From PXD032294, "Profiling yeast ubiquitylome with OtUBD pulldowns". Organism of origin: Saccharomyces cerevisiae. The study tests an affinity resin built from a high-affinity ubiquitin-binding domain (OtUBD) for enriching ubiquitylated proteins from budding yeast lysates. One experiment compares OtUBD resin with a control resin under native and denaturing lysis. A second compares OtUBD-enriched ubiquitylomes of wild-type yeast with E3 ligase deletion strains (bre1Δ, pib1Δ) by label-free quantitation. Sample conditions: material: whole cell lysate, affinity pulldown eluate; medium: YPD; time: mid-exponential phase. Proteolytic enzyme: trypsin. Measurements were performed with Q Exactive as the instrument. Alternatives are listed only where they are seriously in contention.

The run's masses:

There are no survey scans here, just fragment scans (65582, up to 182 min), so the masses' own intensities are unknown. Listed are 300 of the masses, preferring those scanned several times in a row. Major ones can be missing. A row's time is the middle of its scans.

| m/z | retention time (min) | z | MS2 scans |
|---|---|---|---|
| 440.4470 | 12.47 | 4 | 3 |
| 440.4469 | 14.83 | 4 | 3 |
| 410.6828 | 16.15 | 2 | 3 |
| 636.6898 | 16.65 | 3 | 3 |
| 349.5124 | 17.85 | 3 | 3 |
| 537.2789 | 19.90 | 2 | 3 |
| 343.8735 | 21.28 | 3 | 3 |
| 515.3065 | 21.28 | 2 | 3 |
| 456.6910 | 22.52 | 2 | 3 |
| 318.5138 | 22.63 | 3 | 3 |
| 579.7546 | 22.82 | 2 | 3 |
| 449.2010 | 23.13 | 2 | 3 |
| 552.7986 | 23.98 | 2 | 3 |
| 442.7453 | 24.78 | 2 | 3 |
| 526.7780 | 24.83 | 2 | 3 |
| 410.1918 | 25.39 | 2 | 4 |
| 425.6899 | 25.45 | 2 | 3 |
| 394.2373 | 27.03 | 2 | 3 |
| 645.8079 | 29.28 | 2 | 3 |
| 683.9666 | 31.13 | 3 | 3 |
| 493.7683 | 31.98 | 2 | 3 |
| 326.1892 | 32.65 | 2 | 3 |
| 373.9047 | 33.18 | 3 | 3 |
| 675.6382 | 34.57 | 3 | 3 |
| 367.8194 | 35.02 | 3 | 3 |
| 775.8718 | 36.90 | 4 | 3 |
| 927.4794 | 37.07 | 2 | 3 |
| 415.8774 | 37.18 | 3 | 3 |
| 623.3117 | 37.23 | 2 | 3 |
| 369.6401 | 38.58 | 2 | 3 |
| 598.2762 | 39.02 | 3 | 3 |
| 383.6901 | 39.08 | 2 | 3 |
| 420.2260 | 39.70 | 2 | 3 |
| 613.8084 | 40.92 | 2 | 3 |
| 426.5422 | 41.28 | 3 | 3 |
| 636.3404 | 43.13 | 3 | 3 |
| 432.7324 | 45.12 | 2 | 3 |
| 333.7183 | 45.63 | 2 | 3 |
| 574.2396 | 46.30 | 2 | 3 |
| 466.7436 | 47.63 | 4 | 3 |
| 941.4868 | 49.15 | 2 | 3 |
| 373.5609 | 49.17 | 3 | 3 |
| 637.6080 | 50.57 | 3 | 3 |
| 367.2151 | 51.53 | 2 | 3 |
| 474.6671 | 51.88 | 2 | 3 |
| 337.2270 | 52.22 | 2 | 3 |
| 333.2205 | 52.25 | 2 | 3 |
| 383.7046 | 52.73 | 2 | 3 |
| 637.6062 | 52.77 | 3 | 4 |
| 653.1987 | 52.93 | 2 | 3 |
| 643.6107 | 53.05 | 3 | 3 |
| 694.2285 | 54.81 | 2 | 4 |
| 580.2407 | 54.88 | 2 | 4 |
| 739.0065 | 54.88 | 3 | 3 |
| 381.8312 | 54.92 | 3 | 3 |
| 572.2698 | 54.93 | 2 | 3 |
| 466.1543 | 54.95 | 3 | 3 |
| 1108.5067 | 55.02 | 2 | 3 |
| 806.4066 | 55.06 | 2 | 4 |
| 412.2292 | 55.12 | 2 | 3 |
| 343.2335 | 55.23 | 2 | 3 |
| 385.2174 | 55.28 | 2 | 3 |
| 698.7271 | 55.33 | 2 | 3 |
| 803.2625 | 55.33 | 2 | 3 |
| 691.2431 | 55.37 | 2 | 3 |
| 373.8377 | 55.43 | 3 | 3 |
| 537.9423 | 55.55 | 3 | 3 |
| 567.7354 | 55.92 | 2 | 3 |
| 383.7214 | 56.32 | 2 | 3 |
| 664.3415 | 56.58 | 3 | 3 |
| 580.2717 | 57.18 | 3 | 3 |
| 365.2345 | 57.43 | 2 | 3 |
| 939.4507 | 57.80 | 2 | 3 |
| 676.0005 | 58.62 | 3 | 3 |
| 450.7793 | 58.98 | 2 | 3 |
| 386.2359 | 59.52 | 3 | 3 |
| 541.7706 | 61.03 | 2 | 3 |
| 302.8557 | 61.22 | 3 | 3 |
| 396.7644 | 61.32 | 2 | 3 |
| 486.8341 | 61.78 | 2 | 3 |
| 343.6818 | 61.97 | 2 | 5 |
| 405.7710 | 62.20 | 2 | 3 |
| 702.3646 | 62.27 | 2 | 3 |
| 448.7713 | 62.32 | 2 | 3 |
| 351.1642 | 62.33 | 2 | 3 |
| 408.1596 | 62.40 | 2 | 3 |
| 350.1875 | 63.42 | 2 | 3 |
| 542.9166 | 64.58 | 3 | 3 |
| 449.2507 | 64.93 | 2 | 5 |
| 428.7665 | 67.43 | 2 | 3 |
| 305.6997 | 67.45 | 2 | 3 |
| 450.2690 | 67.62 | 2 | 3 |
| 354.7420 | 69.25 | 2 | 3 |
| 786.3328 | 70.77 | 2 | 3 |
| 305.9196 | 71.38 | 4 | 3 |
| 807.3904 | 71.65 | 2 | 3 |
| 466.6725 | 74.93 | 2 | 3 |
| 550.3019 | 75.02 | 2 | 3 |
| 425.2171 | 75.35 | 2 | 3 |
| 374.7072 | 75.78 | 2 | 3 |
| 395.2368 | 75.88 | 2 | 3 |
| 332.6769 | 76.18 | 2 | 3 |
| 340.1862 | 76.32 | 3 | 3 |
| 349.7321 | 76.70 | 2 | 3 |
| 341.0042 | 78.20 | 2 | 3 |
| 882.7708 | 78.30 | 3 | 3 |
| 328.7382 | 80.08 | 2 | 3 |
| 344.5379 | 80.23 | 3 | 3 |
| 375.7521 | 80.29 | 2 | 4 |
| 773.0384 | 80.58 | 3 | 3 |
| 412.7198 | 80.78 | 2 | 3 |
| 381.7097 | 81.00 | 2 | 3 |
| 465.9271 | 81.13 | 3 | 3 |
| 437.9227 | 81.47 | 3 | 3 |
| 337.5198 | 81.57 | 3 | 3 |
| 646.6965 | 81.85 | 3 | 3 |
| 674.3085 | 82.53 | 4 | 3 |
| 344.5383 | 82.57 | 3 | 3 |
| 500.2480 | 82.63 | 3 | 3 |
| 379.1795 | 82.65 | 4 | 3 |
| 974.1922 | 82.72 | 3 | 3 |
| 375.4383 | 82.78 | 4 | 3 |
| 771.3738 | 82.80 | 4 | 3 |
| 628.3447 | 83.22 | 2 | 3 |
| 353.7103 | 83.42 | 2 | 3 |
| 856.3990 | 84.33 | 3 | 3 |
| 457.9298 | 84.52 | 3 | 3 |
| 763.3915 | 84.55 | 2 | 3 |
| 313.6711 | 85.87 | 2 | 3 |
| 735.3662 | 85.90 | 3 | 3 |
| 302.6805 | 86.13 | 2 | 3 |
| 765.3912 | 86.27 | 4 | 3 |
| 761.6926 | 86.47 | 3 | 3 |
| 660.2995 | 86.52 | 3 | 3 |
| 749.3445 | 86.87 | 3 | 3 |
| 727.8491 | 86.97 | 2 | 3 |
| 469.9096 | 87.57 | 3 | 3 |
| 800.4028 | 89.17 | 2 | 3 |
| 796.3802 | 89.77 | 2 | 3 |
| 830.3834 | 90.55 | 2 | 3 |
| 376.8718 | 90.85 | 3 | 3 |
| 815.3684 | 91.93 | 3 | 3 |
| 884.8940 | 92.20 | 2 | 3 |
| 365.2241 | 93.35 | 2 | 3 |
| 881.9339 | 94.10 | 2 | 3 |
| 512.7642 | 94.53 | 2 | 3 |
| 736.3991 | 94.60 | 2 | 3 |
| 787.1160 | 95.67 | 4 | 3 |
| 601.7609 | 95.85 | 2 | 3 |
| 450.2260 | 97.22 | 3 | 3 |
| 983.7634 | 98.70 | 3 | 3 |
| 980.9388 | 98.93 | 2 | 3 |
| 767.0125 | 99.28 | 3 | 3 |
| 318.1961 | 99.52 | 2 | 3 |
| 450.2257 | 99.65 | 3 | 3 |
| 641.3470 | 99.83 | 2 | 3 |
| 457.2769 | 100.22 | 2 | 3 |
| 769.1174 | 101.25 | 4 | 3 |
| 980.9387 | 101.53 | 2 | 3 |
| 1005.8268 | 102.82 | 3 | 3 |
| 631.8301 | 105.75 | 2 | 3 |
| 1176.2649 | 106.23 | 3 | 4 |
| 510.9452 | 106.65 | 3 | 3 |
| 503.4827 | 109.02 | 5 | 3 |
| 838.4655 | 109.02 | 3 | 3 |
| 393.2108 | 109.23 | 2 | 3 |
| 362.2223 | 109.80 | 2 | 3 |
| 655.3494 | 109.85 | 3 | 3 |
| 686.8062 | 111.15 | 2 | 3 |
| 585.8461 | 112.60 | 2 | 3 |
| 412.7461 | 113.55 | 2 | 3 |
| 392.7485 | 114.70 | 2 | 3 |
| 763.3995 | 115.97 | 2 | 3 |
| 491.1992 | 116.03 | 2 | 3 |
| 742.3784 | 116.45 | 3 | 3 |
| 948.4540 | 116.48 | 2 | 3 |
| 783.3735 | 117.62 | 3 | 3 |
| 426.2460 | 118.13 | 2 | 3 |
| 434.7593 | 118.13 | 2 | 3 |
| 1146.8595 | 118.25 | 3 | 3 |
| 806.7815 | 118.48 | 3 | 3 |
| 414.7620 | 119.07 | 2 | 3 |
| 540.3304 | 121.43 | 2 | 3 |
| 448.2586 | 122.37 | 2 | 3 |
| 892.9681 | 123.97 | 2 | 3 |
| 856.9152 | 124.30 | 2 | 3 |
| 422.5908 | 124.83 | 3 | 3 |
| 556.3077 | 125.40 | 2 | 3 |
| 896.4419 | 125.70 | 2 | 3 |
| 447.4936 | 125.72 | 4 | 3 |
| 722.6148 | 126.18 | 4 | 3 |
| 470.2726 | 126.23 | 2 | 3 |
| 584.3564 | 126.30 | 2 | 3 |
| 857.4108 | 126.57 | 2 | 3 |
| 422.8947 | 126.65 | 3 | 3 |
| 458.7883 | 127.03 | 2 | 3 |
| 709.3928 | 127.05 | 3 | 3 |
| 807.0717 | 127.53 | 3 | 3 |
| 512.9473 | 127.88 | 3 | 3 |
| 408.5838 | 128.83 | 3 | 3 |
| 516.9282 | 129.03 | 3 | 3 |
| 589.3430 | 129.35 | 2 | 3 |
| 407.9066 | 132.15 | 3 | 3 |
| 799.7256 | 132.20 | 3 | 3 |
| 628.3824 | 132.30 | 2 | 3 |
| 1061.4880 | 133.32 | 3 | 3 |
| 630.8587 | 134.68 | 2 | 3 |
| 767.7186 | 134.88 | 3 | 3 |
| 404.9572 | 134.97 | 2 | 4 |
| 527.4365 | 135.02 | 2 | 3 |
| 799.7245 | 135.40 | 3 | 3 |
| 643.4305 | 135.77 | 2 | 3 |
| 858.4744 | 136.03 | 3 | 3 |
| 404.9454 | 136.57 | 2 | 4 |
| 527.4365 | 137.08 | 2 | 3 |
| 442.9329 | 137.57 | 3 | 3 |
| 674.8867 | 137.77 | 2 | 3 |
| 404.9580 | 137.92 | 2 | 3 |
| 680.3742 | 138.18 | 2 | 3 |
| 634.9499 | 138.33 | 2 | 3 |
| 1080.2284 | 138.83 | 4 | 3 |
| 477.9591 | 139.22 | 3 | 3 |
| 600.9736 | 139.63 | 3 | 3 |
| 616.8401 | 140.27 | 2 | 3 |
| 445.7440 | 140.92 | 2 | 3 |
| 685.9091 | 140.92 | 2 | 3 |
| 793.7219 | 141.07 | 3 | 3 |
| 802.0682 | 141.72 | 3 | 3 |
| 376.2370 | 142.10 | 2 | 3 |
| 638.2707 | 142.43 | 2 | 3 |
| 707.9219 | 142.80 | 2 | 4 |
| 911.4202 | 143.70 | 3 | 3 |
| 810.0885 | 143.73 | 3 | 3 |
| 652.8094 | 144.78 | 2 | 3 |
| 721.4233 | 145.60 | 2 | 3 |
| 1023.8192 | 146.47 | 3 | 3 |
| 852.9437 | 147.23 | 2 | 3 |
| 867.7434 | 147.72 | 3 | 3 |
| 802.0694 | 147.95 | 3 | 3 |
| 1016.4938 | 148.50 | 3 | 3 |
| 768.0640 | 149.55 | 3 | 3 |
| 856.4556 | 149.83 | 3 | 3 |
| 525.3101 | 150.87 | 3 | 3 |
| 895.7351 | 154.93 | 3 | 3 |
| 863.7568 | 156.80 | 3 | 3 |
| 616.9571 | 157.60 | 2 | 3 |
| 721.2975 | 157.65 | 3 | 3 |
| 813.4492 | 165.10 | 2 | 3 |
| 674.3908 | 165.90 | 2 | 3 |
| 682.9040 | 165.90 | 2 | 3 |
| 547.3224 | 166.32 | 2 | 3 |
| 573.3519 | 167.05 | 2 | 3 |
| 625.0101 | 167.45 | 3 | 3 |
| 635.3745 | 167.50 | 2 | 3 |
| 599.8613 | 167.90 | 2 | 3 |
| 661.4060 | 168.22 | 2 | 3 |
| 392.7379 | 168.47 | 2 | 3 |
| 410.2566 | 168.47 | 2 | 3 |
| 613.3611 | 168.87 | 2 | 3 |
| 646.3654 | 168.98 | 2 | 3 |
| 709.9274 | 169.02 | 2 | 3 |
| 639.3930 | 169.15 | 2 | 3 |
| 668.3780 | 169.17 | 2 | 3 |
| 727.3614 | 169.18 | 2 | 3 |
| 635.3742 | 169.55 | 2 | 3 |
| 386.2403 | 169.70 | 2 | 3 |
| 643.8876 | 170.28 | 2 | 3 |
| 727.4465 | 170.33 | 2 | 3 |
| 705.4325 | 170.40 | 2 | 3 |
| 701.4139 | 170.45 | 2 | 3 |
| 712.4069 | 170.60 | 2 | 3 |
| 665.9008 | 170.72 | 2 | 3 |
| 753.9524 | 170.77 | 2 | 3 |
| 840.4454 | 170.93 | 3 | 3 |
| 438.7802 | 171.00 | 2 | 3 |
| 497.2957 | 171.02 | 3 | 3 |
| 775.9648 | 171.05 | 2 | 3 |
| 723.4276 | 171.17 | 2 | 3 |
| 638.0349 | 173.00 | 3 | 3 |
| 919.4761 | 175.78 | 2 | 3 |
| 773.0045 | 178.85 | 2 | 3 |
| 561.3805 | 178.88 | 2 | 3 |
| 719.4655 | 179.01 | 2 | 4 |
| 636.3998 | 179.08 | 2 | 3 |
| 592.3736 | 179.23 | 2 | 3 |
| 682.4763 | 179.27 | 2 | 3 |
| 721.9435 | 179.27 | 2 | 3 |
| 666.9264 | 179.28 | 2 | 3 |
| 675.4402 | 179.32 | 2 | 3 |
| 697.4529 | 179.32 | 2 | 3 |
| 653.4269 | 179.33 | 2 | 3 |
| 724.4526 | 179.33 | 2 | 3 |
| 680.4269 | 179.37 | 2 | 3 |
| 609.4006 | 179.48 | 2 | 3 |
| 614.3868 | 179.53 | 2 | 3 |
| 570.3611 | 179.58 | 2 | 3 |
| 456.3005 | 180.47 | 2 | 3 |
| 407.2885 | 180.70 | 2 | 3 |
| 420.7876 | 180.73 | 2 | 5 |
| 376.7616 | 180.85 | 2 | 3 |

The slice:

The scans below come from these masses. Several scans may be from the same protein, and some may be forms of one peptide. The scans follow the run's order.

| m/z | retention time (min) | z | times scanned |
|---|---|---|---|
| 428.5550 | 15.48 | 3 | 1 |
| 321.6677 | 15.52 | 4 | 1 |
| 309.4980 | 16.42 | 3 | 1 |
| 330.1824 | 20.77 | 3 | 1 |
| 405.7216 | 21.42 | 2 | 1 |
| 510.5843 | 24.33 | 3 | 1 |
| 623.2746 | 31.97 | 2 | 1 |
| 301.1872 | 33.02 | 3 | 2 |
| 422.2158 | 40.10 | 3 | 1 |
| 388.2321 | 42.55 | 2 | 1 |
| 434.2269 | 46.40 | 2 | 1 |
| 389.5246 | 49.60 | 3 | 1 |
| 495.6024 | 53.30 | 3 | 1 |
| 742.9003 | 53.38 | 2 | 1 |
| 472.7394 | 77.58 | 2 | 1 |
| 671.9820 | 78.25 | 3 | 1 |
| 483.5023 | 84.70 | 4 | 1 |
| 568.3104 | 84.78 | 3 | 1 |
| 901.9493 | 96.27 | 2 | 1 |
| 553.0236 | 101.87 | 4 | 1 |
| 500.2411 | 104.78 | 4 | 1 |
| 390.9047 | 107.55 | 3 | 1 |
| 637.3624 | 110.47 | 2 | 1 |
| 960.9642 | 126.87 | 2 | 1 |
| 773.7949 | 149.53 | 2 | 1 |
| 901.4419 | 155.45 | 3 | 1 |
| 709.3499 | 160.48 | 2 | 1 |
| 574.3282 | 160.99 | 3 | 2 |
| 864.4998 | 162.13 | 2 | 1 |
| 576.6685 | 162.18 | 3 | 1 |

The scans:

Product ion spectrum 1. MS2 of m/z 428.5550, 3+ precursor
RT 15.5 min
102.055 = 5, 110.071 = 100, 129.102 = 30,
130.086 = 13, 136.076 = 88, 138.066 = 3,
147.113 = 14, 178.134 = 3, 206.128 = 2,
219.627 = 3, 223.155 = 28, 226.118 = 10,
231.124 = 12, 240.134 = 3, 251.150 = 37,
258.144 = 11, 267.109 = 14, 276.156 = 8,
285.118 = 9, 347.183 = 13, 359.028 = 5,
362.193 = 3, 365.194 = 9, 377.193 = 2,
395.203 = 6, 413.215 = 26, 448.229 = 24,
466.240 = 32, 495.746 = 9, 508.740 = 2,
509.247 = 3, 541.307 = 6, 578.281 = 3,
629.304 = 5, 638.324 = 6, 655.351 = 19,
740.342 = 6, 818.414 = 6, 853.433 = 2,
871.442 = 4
Peptide call: HLNTYNKHEK
Confidence: 0.99
Fragment annotation: 102.055 [imm. E]; 110.071 [imm. H]; 129.102 [y1-H2O]; 130.086 [y1-NH3]; 136.076 [imm. Y]; 147.113 [y1]; 223.155 [a2]; 251.150 [b2]; 258.144 [y2-H2O]; 267.109 [HE internal]; 276.156 [y2]; 347.183 [b3-H2O]; 365.194 [b3]; 395.203 [y3-H2O]; 413.215 [y3]; 448.229 [b4-H2O]; 466.240 [b4]; 495.746 [b8-H2O++]; 508.740 [y8-NH3++]; 509.247 [NKHE internal]; 541.307 [y4]; 629.304 [b5]; 638.324 [y5-NH3]; 655.351 [y5]; 818.414 [y6]; 853.433 [b7-H2O]; 871.442 [b7]

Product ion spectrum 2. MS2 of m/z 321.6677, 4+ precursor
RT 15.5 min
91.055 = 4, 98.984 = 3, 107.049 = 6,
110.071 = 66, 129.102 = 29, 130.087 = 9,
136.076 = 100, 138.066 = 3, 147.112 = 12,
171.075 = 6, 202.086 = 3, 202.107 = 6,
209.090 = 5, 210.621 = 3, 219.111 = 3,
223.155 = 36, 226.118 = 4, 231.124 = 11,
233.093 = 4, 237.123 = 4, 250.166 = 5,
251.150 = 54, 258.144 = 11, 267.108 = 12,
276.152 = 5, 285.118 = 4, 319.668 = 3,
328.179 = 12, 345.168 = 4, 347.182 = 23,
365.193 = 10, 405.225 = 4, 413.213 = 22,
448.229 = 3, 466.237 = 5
Same neutral mass as scan 1, at another charge and at about the same time. The peaks in common include scan 1's b2, b3, b4, y1, y2 and y3.
Peptide call: HLNTYNKHEK
Confidence: 0.99
Fragment annotation: 110.071 [imm. H]; 129.102 [y1-H2O]; 130.087 [y1-NH3]; 136.076 [imm. Y]; 147.112 [y1]; 223.155 [a2]; 251.150 [b2]; 258.144 [y2-H2O]; 267.108 [HE internal]; 276.152 [y2]; 319.668 [y5-NH3++]; 328.179 [y5++]; 345.168 [y8+++]; 347.182 [b3-H2O]; 365.193 [b3]; 413.213 [y3]; 448.229 [b4-H2O]; 466.237 [b4]

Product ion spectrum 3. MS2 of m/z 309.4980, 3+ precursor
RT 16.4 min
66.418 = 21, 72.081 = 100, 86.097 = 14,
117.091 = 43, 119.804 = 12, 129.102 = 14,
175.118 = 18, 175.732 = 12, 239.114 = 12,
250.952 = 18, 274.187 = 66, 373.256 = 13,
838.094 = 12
Peptide call: THGNSGVVR
Confidence: 0.98
Fragment annotation: 72.081 [imm. V]; 175.118 [y1]; 239.114 [b2]; 274.187 [y2]; 373.256 [y3]

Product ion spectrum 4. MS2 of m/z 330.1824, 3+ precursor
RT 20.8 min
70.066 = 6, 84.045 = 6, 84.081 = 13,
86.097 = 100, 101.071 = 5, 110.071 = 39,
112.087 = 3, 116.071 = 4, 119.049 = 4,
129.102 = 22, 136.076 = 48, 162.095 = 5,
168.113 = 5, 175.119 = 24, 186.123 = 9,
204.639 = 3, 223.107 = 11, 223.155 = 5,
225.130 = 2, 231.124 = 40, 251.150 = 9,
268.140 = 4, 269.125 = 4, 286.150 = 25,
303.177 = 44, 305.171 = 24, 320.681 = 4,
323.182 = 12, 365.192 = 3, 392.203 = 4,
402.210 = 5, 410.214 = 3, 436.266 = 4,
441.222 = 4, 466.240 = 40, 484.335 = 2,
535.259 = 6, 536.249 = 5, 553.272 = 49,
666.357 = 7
Peptide call: GKHLSYQR
Confidence: 0.99
Fragment annotation: 84.045 [imm. Q-NH3]; 84.081 [imm. K-NH3]; 86.097 [imm. L/I]; 101.071 [imm. Q]; 110.071 [imm. H]; 112.087 [imm. R-NH3]; 136.076 [imm. Y]; 162.095 [b3++]; 168.113 [b2-H2O]; 175.119 [y1]; 186.123 [b2]; 223.155 [HL-CO internal]; 251.150 [HL internal]; 286.150 [y2-NH3]; 303.177 [y2]; 305.171 [b3-H2O]; 323.182 [b3]; 402.210 [y6++]; 436.266 [b4]; 466.240 [y3]; 535.259 [y4-H2O]; 536.249 [y4-NH3]; 553.272 [y4]; 666.357 [y5]

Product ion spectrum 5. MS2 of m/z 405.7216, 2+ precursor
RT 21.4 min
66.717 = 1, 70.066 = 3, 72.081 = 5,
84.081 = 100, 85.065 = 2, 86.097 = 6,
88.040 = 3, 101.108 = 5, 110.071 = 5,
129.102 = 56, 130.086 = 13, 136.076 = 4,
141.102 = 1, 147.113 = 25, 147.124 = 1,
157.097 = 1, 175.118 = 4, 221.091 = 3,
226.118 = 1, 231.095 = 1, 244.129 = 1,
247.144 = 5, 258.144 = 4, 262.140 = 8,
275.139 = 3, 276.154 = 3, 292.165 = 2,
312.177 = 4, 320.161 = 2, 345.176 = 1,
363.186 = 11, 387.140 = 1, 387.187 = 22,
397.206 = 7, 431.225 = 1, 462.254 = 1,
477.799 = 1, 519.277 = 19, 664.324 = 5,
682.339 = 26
Peptide call: KYGVTDK
Confidence: 0.99
Fragment annotation: 72.081 [imm. V]; 84.081 [imm. K-NH3]; 88.040 [imm. D]; 101.108 [a1]; 129.102 [y1-H2O]; 130.086 [y1-NH3]; 136.076 [imm. Y]; 147.113 [y1]; 244.129 [y2-H2O]; 258.144 [GVT internal]; 262.140 [y2]; 275.139 [b2-NH3]; 292.165 [b2]; 320.161 [YGV internal]; 345.176 [y3-H2O]; 363.186 [y3]; 397.206 [precursor-NH3++]; 431.225 [b4-NH3]; 462.254 [y4]; 519.277 [y5]; 664.324 [b6]; 682.339 [y6]

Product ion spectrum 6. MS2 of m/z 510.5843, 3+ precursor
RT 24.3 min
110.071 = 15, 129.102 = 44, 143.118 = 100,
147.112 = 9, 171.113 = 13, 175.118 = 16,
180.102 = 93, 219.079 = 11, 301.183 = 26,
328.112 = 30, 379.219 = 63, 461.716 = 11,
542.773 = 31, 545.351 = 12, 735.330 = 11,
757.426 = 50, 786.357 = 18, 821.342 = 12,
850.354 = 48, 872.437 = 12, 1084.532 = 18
Peptide call: LM(+15.99)ANPDDPDNKKR
Confidence: 0.90
Fragment annotation: 175.118 [y1]; 328.112 [PDD internal]; 379.219 [y6++]; 542.773 [y9++]; 545.351 [y4]; 757.426 [y6]; 1084.532 [y9]

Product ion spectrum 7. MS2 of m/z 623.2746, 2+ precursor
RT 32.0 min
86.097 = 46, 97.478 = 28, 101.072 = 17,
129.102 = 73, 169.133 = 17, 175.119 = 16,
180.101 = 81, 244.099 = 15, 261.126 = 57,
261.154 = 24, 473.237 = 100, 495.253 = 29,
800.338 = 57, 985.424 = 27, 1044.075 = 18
Compared with scan 6, the neutral mass is about 284.20 Da lighter. Moved by the same mass: that scan's y4 to 261.154 (y2 here), y6 to 473.237 (y4 here), y9 to 800.338 (y7 here).
Peptide call: LM(+15.99)ANPDDPDNK
Confidence: 0.90
Fragment annotation: 86.097 [imm. L/I]; 129.102 [y1-H2O]; 261.126 [b2]; 261.154 [y2]; 473.237 [y4]; 800.338 [y7]; 985.424 [y9]

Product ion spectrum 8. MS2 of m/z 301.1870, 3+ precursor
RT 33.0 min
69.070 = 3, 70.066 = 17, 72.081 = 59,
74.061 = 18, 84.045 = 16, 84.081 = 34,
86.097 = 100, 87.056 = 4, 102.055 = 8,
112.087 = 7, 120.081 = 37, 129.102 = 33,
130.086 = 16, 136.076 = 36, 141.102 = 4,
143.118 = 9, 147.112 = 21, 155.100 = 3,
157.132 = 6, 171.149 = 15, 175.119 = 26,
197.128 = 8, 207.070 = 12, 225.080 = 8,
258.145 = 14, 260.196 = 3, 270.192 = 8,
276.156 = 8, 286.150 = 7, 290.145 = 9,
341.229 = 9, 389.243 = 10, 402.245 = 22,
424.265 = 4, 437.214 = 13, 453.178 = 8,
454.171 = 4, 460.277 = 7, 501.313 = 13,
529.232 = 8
Peptide call: RIATAIEK
Confidence: 0.99
Fragment annotation: 74.061 [y1++]; 84.045 [imm. E-H2O]; 84.081 [imm. K-NH3]; 86.097 [imm. L/I]; 102.055 [imm. E]; 112.087 [imm. R-NH3]; 129.102 [y1-H2O]; 130.086 [y1-NH3]; 147.112 [y1]; 258.145 [y2-H2O]; 270.192 [b2]; 276.156 [y2]; 341.229 [b3]; 389.243 [y3]; 424.265 [b4-H2O]; 460.277 [y4]

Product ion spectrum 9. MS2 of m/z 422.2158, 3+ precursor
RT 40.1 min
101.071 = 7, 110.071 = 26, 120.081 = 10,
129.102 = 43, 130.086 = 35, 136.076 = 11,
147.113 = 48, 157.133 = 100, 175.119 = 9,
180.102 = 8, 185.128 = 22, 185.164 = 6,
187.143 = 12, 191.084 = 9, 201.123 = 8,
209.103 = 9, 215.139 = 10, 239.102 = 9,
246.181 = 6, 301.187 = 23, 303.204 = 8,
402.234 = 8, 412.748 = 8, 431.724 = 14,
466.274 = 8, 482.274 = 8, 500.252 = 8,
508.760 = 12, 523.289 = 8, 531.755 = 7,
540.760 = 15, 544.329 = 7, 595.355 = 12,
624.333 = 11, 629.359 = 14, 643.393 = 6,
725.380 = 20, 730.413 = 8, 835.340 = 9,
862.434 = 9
Peptide call: AIM(+15.99)AHTTGYGVK
Confidence: 0.99
Fragment annotation: 110.071 [imm. H]; 129.102 [y1-H2O]; 130.086 [y1-NH3]; 136.076 [imm. Y]; 147.113 [y1]; 157.133 [a2]; 185.128 [b2]; 209.103 [AH internal]; 246.181 [y2]; 303.204 [y3]; 431.724 [y8++]; 508.760 [y10-CH4SO++]; 523.289 [y5]; 531.755 [y10-H2O++]; 540.760 [y10++]; 624.333 [y6]; 725.380 [y7]; 862.434 [y8]

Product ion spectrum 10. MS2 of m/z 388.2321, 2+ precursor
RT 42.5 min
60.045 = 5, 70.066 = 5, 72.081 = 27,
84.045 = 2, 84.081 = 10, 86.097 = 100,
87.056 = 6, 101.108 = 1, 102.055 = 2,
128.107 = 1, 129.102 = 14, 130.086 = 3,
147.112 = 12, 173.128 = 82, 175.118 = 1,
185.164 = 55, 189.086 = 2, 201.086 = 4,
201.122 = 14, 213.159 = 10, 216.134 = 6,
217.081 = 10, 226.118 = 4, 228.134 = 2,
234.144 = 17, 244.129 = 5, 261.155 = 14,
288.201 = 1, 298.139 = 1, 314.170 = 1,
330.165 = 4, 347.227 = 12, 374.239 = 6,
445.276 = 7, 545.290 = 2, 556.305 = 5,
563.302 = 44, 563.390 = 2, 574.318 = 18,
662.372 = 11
Peptide call: LVSELSK
Confidence: 0.90
Fragment annotation: 60.045 [imm. S]; 72.081 [imm. V]; 84.045 [imm. E-H2O]; 84.081 [imm. K-NH3]; 86.097 [imm. L/I]; 101.108 [imm. K]; 102.055 [imm. E]; 129.102 [y1-H2O]; 130.086 [y1-NH3]; 147.112 [y1]; 173.128 [LS-CO internal]; 185.164 [a2]; 189.086 [SE-CO internal]; 201.122 [LS internal]; 213.159 [b2]; 216.134 [y2-H2O]; 217.081 [SE internal]; 234.144 [y2]; 330.165 [SEL internal]; 347.227 [y3]; 545.290 [y5-H2O]; 563.302 [y5]; 662.372 [y6]

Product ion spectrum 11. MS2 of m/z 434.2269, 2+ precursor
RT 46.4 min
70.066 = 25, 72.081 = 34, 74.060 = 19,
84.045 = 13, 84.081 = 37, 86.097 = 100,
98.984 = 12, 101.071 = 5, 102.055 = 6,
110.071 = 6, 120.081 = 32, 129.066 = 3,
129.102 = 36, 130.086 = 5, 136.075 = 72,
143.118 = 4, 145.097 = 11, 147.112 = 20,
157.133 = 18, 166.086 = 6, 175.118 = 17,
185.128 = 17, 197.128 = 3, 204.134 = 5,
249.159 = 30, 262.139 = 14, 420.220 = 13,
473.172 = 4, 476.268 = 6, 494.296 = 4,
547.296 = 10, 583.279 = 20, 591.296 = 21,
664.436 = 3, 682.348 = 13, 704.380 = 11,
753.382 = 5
Peptide call: YIDTIDK
Confidence: 0.98
Fragment annotation: 74.060 [imm. T]; 84.081 [imm. K-NH3]; 86.097 [imm. L/I]; 129.102 [y1-H2O]; 130.086 [y1-NH3]; 136.075 [imm. Y]; 147.112 [y1]; 249.159 [a2]; 262.139 [y2]; 476.268 [y4]; 591.296 [y5]; 704.380 [y6]

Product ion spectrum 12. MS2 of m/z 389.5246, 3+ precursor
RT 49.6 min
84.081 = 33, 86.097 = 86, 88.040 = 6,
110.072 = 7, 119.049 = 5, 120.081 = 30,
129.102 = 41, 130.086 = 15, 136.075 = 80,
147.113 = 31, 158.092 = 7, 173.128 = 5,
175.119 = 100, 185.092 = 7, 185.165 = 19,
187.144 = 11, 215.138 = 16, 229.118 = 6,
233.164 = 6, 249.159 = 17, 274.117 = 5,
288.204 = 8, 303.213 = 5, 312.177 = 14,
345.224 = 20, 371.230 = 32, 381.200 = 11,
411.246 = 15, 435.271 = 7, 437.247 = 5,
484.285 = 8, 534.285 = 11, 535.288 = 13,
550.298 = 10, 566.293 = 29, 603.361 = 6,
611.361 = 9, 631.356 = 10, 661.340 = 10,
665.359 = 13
Peptide call: YLDNSYVHR
Confidence: 0.98
Fragment annotation: 86.097 [imm. L/I]; 88.040 [imm. D]; 110.072 [imm. H]; 136.075 [imm. Y]; 158.092 [y1-NH3]; 175.119 [y1]; 229.118 [LD internal]; 249.159 [a2]; 312.177 [y2]; 411.246 [y3]; 661.340 [y5]

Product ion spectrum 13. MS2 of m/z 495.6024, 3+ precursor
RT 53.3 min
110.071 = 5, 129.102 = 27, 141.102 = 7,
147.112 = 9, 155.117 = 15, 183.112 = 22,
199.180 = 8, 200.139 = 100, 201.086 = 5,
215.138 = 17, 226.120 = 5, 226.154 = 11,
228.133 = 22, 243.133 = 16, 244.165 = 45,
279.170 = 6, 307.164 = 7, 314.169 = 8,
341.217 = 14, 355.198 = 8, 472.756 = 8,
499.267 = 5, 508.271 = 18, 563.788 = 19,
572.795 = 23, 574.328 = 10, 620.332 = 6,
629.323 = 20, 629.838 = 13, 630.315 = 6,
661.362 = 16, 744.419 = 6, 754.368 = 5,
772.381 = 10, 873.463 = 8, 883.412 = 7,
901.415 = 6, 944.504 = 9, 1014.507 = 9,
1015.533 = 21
Peptide call: NLIEAAEDKKEPK
Confidence: 0.99
Fragment annotation: 129.102 [y1-H2O]; 147.112 [y1]; 200.139 [a2]; 201.086 [EA internal]; 215.138 [IE-CO internal]; 226.154 [y2-H2O]; 228.133 [b2]; 243.133 [IE internal]; 244.165 [y2]; 314.169 [IEA internal]; 341.217 [b3]; 355.198 [y3-H2O]; 472.756 [y8++]; 499.267 [y9-H2O++]; 508.271 [y9++]; 563.788 [y10-H2O++]; 572.795 [y10++]; 620.332 [y11-H2O++]; 744.419 [y6]; 873.463 [y7]; 944.504 [y8]; 1015.533 [y9]

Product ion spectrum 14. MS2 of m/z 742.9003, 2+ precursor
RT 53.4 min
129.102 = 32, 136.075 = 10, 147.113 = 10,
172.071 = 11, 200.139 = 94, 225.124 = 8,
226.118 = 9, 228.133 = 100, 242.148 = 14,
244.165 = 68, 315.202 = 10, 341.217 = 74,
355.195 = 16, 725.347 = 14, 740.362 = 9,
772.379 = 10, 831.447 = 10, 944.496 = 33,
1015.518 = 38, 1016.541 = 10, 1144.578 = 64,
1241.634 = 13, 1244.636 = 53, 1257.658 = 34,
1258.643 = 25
Same neutral mass as scan 13, in a different charge state and at about the same time. Shared peaks include that scan's b2, b3, y1, y2 and y8.
Peptide call: NLIEAAEDKKEPK
Confidence: 0.90
Fragment annotation: 129.102 [y1-H2O]; 147.113 [y1]; 200.139 [a2]; 228.133 [b2]; 244.165 [y2]; 341.217 [b3]; 355.195 [y3-H2O]; 944.496 [y8]; 1144.578 [y10]; 1241.634 [b11]; 1257.658 [y11]

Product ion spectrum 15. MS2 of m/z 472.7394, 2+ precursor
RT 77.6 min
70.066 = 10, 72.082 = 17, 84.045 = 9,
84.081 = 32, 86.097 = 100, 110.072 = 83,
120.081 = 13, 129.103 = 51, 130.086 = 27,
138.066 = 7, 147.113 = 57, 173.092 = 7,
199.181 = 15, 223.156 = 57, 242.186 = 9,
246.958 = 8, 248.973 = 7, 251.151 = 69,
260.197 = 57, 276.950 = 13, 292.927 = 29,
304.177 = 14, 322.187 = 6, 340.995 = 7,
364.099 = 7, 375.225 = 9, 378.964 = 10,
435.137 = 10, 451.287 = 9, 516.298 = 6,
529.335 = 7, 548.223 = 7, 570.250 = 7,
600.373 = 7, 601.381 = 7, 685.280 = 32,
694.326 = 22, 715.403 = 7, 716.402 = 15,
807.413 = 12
Peptide call: HLAC(+45.99)VDLK
Confidence: 0.99
Fragment annotation: 72.082 [imm. V]; 84.081 [imm. K-NH3]; 86.097 [imm. L/I]; 110.072 [imm. H]; 129.103 [y1-H2O]; 130.086 [y1-NH3]; 147.113 [y1]; 223.156 [a2]; 242.186 [y2-H2O]; 251.151 [b2]; 260.197 [y2]; 304.177 [b3-H2O]; 322.187 [b3]; 364.099 [C(+45.99)VD internal]; 375.225 [y3]; 435.137 [AC(+45.99)VD internal]; 570.250 [b5]; 685.280 [b6]; 694.326 [y6]; 807.413 [y7]

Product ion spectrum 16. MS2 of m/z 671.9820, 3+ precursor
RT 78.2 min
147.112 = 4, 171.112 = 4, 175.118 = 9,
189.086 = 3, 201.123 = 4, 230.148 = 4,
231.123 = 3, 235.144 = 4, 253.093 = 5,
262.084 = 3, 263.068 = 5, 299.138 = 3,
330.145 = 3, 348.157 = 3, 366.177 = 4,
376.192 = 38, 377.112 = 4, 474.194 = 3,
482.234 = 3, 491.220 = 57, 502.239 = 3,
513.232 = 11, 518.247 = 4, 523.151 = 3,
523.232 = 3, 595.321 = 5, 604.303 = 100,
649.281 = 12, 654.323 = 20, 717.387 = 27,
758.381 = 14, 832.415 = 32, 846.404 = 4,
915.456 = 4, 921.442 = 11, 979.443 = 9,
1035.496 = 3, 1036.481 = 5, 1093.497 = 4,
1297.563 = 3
Peptide call: TKHDLYYNM(+15.99)DILDSNR
Confidence: 0.99
Fragment annotation: 175.118 [y1]; 230.148 [b2]; 253.093 [HD internal]; 262.084 [NM(+15.99) internal]; 263.068 [M(+15.99)D internal]; 366.177 [HDL internal]; 376.192 [y3]; 377.112 [NM(+15.99)D internal]; 474.194 [y4-NH3]; 482.234 [b4]; 491.220 [y4]; 518.247 [b8++]; 595.321 [b5]; 604.303 [y5]; 649.281 [b10++]; 717.387 [y6]; 758.381 [b6]; 832.415 [y7]; 915.456 [y8-CH4SO]; 921.442 [b7]; 979.443 [y8]; 1035.496 [b8]; 1093.497 [y9]; 1297.563 [b10]

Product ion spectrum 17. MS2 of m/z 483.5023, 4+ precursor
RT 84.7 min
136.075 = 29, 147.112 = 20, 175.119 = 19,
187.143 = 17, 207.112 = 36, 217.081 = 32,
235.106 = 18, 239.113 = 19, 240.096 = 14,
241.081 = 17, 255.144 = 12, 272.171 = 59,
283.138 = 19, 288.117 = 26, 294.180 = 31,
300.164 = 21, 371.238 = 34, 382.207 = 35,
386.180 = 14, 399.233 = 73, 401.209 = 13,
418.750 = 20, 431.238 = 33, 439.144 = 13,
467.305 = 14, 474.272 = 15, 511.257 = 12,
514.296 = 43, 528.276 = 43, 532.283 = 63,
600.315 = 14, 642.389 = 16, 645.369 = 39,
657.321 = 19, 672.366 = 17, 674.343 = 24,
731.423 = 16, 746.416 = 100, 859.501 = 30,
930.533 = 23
Peptide call: KGNVEEQTDALTITHFK
Confidence: 0.99
Fragment annotation: 147.112 [y1]; 217.081 [TD internal]; 239.113 [TH internal]; 272.171 [a3]; 283.138 [b3-NH3]; 288.117 [TDA internal]; 294.180 [y2]; 300.164 [b3]; 371.238 [a4]; 382.207 [b4-NH3]; 386.180 [THF internal]; 399.233 [b4]; 431.238 [y3]; 528.276 [b5]; 532.283 [y4]; 645.369 [y5]; 657.321 [b6]; 746.416 [y6]; 859.501 [y7]; 930.533 [y8]

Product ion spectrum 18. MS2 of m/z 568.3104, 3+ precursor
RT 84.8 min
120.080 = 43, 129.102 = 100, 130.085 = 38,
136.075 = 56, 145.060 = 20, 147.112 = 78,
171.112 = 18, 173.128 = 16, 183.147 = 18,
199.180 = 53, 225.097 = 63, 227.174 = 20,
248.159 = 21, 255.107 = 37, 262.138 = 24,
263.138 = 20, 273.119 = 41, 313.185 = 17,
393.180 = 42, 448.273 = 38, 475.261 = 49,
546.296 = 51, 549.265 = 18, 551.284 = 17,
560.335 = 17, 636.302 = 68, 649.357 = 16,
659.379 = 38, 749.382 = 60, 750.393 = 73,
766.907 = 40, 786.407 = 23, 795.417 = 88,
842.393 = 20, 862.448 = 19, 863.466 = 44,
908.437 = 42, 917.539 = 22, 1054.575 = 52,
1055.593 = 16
Peptide call: IGSEVYHNLK(+114.04)SLTK
Confidence: 0.35
Also possible: anything else 0.65
Fragment annotation: 129.102 [y1-H2O]; 130.085 [y1-NH3]; 136.075 [imm. Y]; 147.112 [y1]; 171.112 [b2]; 248.159 [y2]; 448.273 [y4]; 766.907 [y12++]; 786.407 [y13-H2O++]; 795.417 [y13++]; 917.539 [y7]

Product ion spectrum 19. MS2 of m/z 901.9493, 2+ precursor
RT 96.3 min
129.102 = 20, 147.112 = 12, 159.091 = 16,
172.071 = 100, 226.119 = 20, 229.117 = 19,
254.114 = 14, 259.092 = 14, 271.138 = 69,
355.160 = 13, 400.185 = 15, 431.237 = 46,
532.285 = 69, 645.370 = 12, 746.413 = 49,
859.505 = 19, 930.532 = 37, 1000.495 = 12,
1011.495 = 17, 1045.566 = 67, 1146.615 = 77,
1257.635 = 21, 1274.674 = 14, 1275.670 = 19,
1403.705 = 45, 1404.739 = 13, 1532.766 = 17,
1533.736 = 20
Relative to scan 17, this peptide measures about 128.10 Da lighter. Shared peaks include scan 17's y1, y3, y4, y5, y6, y7 and y8. Shifted by that mass: scan 17's b3 to 172.071 (b2 here), b4 to 271.138 (b3 here), b5 to 400.185 (b4 here).
Peptide call: GNVEEQTDALTITHFK
Confidence: 0.99
Fragment annotation: 129.102 [y1-H2O]; 147.112 [y1]; 172.071 [b2]; 229.117 [VE internal]; 254.114 [b3-NH3]; 259.092 [EE internal]; 271.138 [b3]; 400.185 [b4]; 431.237 [y3]; 532.285 [y4]; 645.370 [y5]; 746.413 [y6]; 859.505 [y7]; 930.532 [y8]; 1045.566 [y9]; 1146.615 [y10]; 1257.635 [y11-NH3]; 1274.674 [y11]; 1275.670 [y11 13C]; 1403.705 [y12]; 1532.766 [y13]

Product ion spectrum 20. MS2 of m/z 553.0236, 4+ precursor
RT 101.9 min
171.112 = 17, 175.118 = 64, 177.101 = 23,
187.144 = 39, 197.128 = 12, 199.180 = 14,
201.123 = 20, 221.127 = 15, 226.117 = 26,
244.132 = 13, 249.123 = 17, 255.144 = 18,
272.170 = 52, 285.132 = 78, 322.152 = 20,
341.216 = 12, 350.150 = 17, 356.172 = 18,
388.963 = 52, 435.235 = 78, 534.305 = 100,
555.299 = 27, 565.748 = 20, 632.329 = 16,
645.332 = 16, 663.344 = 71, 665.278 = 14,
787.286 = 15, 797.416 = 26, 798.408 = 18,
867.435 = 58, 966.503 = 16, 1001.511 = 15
Peptide call: FHASDNDKNTIVGFEVYPR
Confidence: 0.99
Fragment annotation: 175.118 [y1]; 255.144 [y2-NH3]; 272.170 [y2]; 285.132 [b2]; 356.172 [b3]; 435.235 [y3]; 534.305 [y4]; 565.748 [b10++]; 645.332 [y5-H2O]; 663.344 [y5]; 787.286 [b7]; 867.435 [y7]; 966.503 [y8]

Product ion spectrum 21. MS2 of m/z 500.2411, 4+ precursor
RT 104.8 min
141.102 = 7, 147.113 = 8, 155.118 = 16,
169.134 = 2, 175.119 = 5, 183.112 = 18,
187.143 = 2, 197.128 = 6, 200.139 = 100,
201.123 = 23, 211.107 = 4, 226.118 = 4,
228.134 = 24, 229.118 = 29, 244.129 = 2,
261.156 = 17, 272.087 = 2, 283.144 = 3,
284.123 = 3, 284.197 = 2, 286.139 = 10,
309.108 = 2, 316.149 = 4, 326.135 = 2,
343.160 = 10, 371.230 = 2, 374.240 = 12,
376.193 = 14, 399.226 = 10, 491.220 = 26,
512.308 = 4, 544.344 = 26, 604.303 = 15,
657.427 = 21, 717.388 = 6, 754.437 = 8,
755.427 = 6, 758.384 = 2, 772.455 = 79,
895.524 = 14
Against scan 16, the neutral mass is about 15.99 Da lighter. Recurring here: that scan's b6, y1, y3, y4, y5 and y6.
Peptide call: TKHDLYYNMDILDSNR
Confidence: 0.90
Fragment annotation: 175.119 [y1]; 376.193 [y3]; 491.220 [y4]; 604.303 [y5]; 717.388 [y6]; 758.384 [b6]
Probable second peptide in the scan: NIDIGLLNK/2 at m/z 500.30, with 147.113 [y1]; 228.134 [b2]; 261.156 [y2]; 343.160 [b3]; 374.240 [y3]; 544.344 [y5]; 657.427 [y6]; 772.455 [y7]

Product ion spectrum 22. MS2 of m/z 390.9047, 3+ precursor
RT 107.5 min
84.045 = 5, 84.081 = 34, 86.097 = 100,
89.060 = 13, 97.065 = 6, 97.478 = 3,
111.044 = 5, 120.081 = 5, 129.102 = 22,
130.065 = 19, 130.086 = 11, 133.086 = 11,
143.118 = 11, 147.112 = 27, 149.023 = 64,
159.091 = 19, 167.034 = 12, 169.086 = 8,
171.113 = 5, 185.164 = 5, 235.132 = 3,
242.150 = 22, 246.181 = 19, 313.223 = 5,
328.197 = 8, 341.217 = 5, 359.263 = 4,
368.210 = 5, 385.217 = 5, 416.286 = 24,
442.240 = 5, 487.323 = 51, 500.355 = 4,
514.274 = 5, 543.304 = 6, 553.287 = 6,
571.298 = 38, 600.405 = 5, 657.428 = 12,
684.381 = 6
Peptide call: KGAAWGIAGLVK
Confidence: 0.99
Fragment annotation: 84.081 [imm. K-NH3]; 86.097 [imm. L/I]; 120.081 [b3-H2O++]; 129.102 [y1-H2O]; 130.086 [y1-NH3]; 143.118 [GI-CO internal]; 147.112 [y1]; 159.091 [imm. W]; 171.113 [GI internal]; 242.150 [GIA internal]; 246.181 [y2]; 328.197 [b4]; 341.217 [AGLV internal]; 359.263 [y3]; 416.286 [y4]; 487.323 [y5]; 514.274 [b5]; 543.304 [a6]; 553.287 [b6-H2O]; 571.298 [b6]; 600.405 [y6]; 657.428 [y7]; 684.381 [b7]

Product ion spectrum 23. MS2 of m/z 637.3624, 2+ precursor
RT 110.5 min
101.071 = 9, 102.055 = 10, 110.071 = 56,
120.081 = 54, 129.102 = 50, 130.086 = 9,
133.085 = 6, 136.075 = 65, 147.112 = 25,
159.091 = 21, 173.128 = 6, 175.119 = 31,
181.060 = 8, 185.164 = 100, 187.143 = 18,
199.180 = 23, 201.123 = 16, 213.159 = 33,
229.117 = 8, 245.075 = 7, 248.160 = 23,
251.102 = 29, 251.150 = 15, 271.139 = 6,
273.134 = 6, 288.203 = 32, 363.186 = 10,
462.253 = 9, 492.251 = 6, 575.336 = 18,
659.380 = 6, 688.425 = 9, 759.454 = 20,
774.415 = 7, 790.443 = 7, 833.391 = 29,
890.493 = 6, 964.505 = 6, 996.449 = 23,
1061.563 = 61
Peptide call: IVGNMAILVDTK
Confidence: 0.99
Fragment annotation: 129.102 [y1-H2O]; 130.086 [y1-NH3]; 147.112 [y1]; 185.164 [a2]; 213.159 [b2]; 248.160 [y2]; 271.139 [VGN internal]; 363.186 [y3]; 462.253 [y4]; 575.336 [y5]; 688.425 [y6]; 759.454 [y7]; 890.493 [y8]; 1061.563 [y10]

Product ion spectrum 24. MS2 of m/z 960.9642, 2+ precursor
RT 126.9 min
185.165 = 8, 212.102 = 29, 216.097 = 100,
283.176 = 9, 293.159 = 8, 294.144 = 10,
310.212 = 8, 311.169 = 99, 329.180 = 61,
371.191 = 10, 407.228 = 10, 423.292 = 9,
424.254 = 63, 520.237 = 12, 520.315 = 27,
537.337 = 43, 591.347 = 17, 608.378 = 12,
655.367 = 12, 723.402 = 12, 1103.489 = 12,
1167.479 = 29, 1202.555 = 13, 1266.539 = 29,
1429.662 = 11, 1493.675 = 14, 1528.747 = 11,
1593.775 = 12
Peptide call: TNIVNLVEEEM(+15.99)LGSNDK
Confidence: 0.90
Fragment annotation: 216.097 [b2]; 311.169 [b3-H2O]; 329.180 [b3]; 520.237 [y5]; 1167.479 [y10]; 1202.555 [y11-CH4SO]; 1266.539 [y11]; 1493.675 [y13]; 1528.747 [y14-CH4SO]

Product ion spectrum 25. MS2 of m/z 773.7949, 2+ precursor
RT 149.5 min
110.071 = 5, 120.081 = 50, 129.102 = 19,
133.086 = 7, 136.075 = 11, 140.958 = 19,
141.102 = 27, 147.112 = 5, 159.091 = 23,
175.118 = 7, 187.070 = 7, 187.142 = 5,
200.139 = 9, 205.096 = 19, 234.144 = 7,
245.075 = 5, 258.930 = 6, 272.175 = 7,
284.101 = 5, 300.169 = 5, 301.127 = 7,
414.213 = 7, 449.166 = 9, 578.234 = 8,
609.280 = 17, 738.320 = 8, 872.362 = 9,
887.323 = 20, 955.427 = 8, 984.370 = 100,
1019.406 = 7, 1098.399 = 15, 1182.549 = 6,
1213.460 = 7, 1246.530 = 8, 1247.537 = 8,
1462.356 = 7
Peptide call: FGEDNPC(+45.99)ETLC(+45.99)AR
Confidence: 0.99
Fragment annotation: 120.081 [imm. F]; 175.118 [y1]; 187.070 [GE internal]; 205.096 [b2]; 245.075 [ED internal]; 449.166 [b4]; 609.280 [y5]; 738.320 [y6]; 887.323 [y7]; 984.370 [y8]; 1098.399 [y9]; 1213.460 [y10]

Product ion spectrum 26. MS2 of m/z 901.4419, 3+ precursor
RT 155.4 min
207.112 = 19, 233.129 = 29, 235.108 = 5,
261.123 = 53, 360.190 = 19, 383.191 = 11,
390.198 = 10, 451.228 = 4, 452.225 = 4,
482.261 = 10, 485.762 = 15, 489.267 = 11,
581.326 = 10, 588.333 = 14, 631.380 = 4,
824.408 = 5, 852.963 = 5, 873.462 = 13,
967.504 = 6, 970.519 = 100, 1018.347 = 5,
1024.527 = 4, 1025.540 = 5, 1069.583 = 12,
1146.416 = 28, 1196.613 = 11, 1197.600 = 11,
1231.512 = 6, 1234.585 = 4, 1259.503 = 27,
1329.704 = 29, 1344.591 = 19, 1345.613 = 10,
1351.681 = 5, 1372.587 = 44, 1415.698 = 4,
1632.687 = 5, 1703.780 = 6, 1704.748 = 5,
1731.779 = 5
Peptide call: not identified

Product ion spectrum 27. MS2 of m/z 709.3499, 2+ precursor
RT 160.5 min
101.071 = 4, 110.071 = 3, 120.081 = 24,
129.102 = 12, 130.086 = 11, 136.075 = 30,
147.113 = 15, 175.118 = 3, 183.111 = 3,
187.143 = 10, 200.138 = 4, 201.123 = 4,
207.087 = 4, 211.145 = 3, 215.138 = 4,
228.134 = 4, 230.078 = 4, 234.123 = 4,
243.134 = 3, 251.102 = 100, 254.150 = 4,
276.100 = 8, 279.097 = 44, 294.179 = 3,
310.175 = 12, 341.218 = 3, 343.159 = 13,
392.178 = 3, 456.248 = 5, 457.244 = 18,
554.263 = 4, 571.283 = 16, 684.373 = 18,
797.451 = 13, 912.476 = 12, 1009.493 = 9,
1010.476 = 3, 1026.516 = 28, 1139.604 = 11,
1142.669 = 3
Peptide call: DYLNDLLNFYK
Confidence: 0.90
Fragment annotation: 120.081 [imm. F]; 129.102 [y1-H2O]; 130.086 [y1-NH3]; 136.075 [imm. Y]; 147.113 [y1]; 200.138 [LN-CO internal]; 228.134 [LN internal]; 230.078 [ND internal]; 251.102 [a2]; 279.097 [b2]; 310.175 [y2]; 341.218 [LLN internal]; 343.159 [LND internal]; 392.178 [b3]; 457.244 [y3]; 554.263 [y4-NH3]; 571.283 [y4]; 684.373 [y5]; 797.451 [y6]; 912.476 [y7]; 1009.493 [y8-NH3]; 1026.516 [y8]; 1139.604 [y9]

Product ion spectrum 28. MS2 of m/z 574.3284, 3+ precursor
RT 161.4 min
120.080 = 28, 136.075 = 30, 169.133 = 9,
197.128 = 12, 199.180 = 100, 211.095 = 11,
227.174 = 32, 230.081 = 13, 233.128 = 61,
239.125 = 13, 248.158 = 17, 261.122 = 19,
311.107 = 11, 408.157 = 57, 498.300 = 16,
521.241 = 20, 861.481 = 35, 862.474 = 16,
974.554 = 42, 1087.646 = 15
Peptide call: ILPYM(+15.99)ILSYLHLTK
Confidence: 0.90
Fragment annotation: 136.075 [imm. Y]; 199.180 [a2]; 227.174 [b2]; 233.128 [PY-CO internal]; 248.158 [y2]; 261.122 [PY internal]; 408.157 [PYM(+15.99) internal]; 498.300 [y4]; 521.241 [LPYM(+15.99) internal]; 861.481 [y7]; 974.554 [y8]; 1087.646 [y9]

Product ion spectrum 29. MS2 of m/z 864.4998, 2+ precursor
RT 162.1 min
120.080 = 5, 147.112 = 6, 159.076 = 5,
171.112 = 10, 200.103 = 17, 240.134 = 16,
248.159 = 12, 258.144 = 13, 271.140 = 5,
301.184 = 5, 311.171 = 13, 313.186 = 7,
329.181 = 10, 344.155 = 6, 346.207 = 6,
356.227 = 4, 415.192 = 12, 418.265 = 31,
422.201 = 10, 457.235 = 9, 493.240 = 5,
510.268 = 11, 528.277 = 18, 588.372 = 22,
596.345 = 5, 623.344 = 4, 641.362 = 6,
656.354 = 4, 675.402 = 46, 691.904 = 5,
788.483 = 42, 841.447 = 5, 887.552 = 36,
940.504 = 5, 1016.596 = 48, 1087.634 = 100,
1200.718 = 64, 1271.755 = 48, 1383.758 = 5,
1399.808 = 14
Peptide call: LGSAQALAEVISGLGLTK
Confidence: 0.99
Fragment annotation: 147.112 [y1]; 159.076 [SA internal]; 171.112 [b2]; 200.103 [AQ internal]; 240.134 [b3-H2O]; 248.159 [y2]; 258.144 [b3]; 271.140 [AQA internal]; 301.184 [a4]; 311.171 [b4-H2O]; 313.186 [QAL internal]; 329.181 [b4]; 344.155 [GSAQ internal]; 418.265 [y4]; 457.235 [b5]; 510.268 [b6-H2O]; 528.277 [b6]; 588.372 [y6]; 623.344 [b7-H2O]; 641.362 [b7]; 675.402 [y7]; 691.904 [y14-NH3++]; 788.483 [y8]; 841.447 [b9]; 887.552 [y9]; 940.504 [b10]; 1016.596 [y10]; 1087.634 [y11]; 1200.718 [y12]; 1271.755 [y13]; 1399.808 [y14]

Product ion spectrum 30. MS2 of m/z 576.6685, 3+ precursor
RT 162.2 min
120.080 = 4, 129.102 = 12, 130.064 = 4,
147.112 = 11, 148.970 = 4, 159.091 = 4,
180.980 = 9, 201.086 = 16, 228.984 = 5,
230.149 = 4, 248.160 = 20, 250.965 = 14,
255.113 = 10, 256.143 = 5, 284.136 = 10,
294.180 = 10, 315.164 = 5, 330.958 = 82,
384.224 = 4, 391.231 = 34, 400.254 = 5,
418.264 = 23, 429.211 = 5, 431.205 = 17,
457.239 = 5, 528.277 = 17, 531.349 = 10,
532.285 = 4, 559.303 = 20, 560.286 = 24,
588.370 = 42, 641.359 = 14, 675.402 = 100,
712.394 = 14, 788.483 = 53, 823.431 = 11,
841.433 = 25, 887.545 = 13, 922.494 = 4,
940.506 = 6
Same neutral mass as scan 29, in a different charge state and at about the same time. The peaks in common include scan 29's b10, y1, y2, y4, y6, y7, y8 and y9.
Peptide call: LGSAQALAEVISGLGLTK
Confidence: 0.99
Fragment annotation: 129.102 [y1-H2O]; 147.112 [y1]; 201.086 [AE internal]; 230.149 [a3]; 248.160 [y2]; 315.164 [SGLG internal]; 384.224 [AQAL internal]; 400.254 [y4-H2O]; 418.264 [y4]; 457.239 [b5]; 528.277 [b6]; 531.349 [y5]; 588.370 [y6]; 641.359 [b7]; 675.402 [y7]; 712.394 [b8]; 788.483 [y8]; 823.431 [b9-H2O]; 841.433 [b9]; 887.545 [y9]; 922.494 [b10-H2O]; 940.506 [b10]

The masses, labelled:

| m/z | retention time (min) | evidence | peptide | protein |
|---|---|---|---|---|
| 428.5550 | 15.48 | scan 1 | HLNTYNKHEK | RVS167 |
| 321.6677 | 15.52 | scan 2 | HLNTYNKHEK | RVS167 |
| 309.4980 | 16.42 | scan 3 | THGNSGVVR | RPL33A (or a close relative) |
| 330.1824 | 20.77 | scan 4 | GKHLSYQR | RPL33A (or a close relative) |
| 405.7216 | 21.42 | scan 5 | KYGVTDK | PGK1 |
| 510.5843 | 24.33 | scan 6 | LM(+15.99)ANPDDPDNKKR | DDI1 |
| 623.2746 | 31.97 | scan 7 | LM(+15.99)ANPDDPDNK | DDI1 |
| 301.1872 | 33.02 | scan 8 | RIATAIEK | ENO2 (or a close relative) |
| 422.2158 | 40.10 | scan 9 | AIM(+15.99)AHTTGYGVK | GCN1 |
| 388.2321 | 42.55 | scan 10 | LVSELSK | GCN1 |
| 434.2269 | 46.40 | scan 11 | YIDTIDK | VPS75 |
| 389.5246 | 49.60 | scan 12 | YLDNSYVHR | PIK1 |
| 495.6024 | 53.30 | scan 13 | NLIEAAEDKKEPK | GCN1 |
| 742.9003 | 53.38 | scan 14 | NLIEAAEDKKEPK | GCN1 |
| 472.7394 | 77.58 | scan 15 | HLAC(+45.99)VDLK | DDI1 |
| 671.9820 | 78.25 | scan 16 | TKHDLYYNM(+15.99)DILDSNR | DDI1 |
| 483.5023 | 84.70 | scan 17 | KGNVEEQTDALTITHFK | RVS167 |
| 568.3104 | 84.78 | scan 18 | IGSEVYHNLK(+114.04)SLTK (only a guess) | ENO2 (or a close relative), if the peptide is right |
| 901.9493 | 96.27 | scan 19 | GNVEEQTDALTITHFK | RVS167 |
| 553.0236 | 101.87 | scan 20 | FHASDNDKNTIVGFEVYPR | TMN3 |
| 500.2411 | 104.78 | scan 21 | TKHDLYYNMDILDSNR | DDI1 |
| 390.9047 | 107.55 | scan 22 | KGAAWGIAGLVK | GCN1 |
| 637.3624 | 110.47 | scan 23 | IVGNMAILVDTK | GCN1 |
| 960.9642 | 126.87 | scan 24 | TNIVNLVEEEM(+15.99)LGSNDK | GCN1 |
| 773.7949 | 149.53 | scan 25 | FGEDNPC(+45.99)ETLC(+45.99)AR | TMN3 |
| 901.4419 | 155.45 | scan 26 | no label | - |
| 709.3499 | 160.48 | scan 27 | DYLNDLLNFYK | GCN1 |
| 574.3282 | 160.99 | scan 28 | ILPYM(+15.99)ILSYLHLTK | YGR026W |
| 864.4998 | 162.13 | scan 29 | LGSAQALAEVISGLGLTK | GCN1 |
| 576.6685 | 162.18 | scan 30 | LGSAQALAEVISGLGLTK | GCN1 |

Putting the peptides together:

- Scans 1, 2, 17 and 19: 3 peptides of Reduced viability upon starvation protein 167 (RVS167, P39743). These scans cover residues 159-168 and 260-276 of its 482 residues.
- Scans 3 and 4: 2 peptides of Large ribosomal subunit protein eL33A (RPL33A, P05744). These scans cover residues 11-18 and 74-82 of its 107 residues. Each could also come from a close relative.
- Scans 6, 7, 15, 16 and 21: 4 peptides of DNA damage-inducible protein 1 (DDI1, P40087). These scans cover residues 41-56, 161-173 and 297-304 of its 428 residues.
- Scans 9, 10, 13, 14, 22, 23, 24, 27, 29 and 30: 8 peptides of eIF-2-alpha kinase activator GCN1 (GCN1, P33892). These scans cover residues 823-829, 1144-1154, 1345-1356, 1371-1383, 1435-1446, 1588-1599, 1664-1681 and 2373-2389 of its 2672 residues.
- Scans 20 and 25: 2 peptides of Transmembrane 9 superfamily member 3 (TMN3, P40071). These scans cover residues 119-131 and 203-221 of its 706 residues.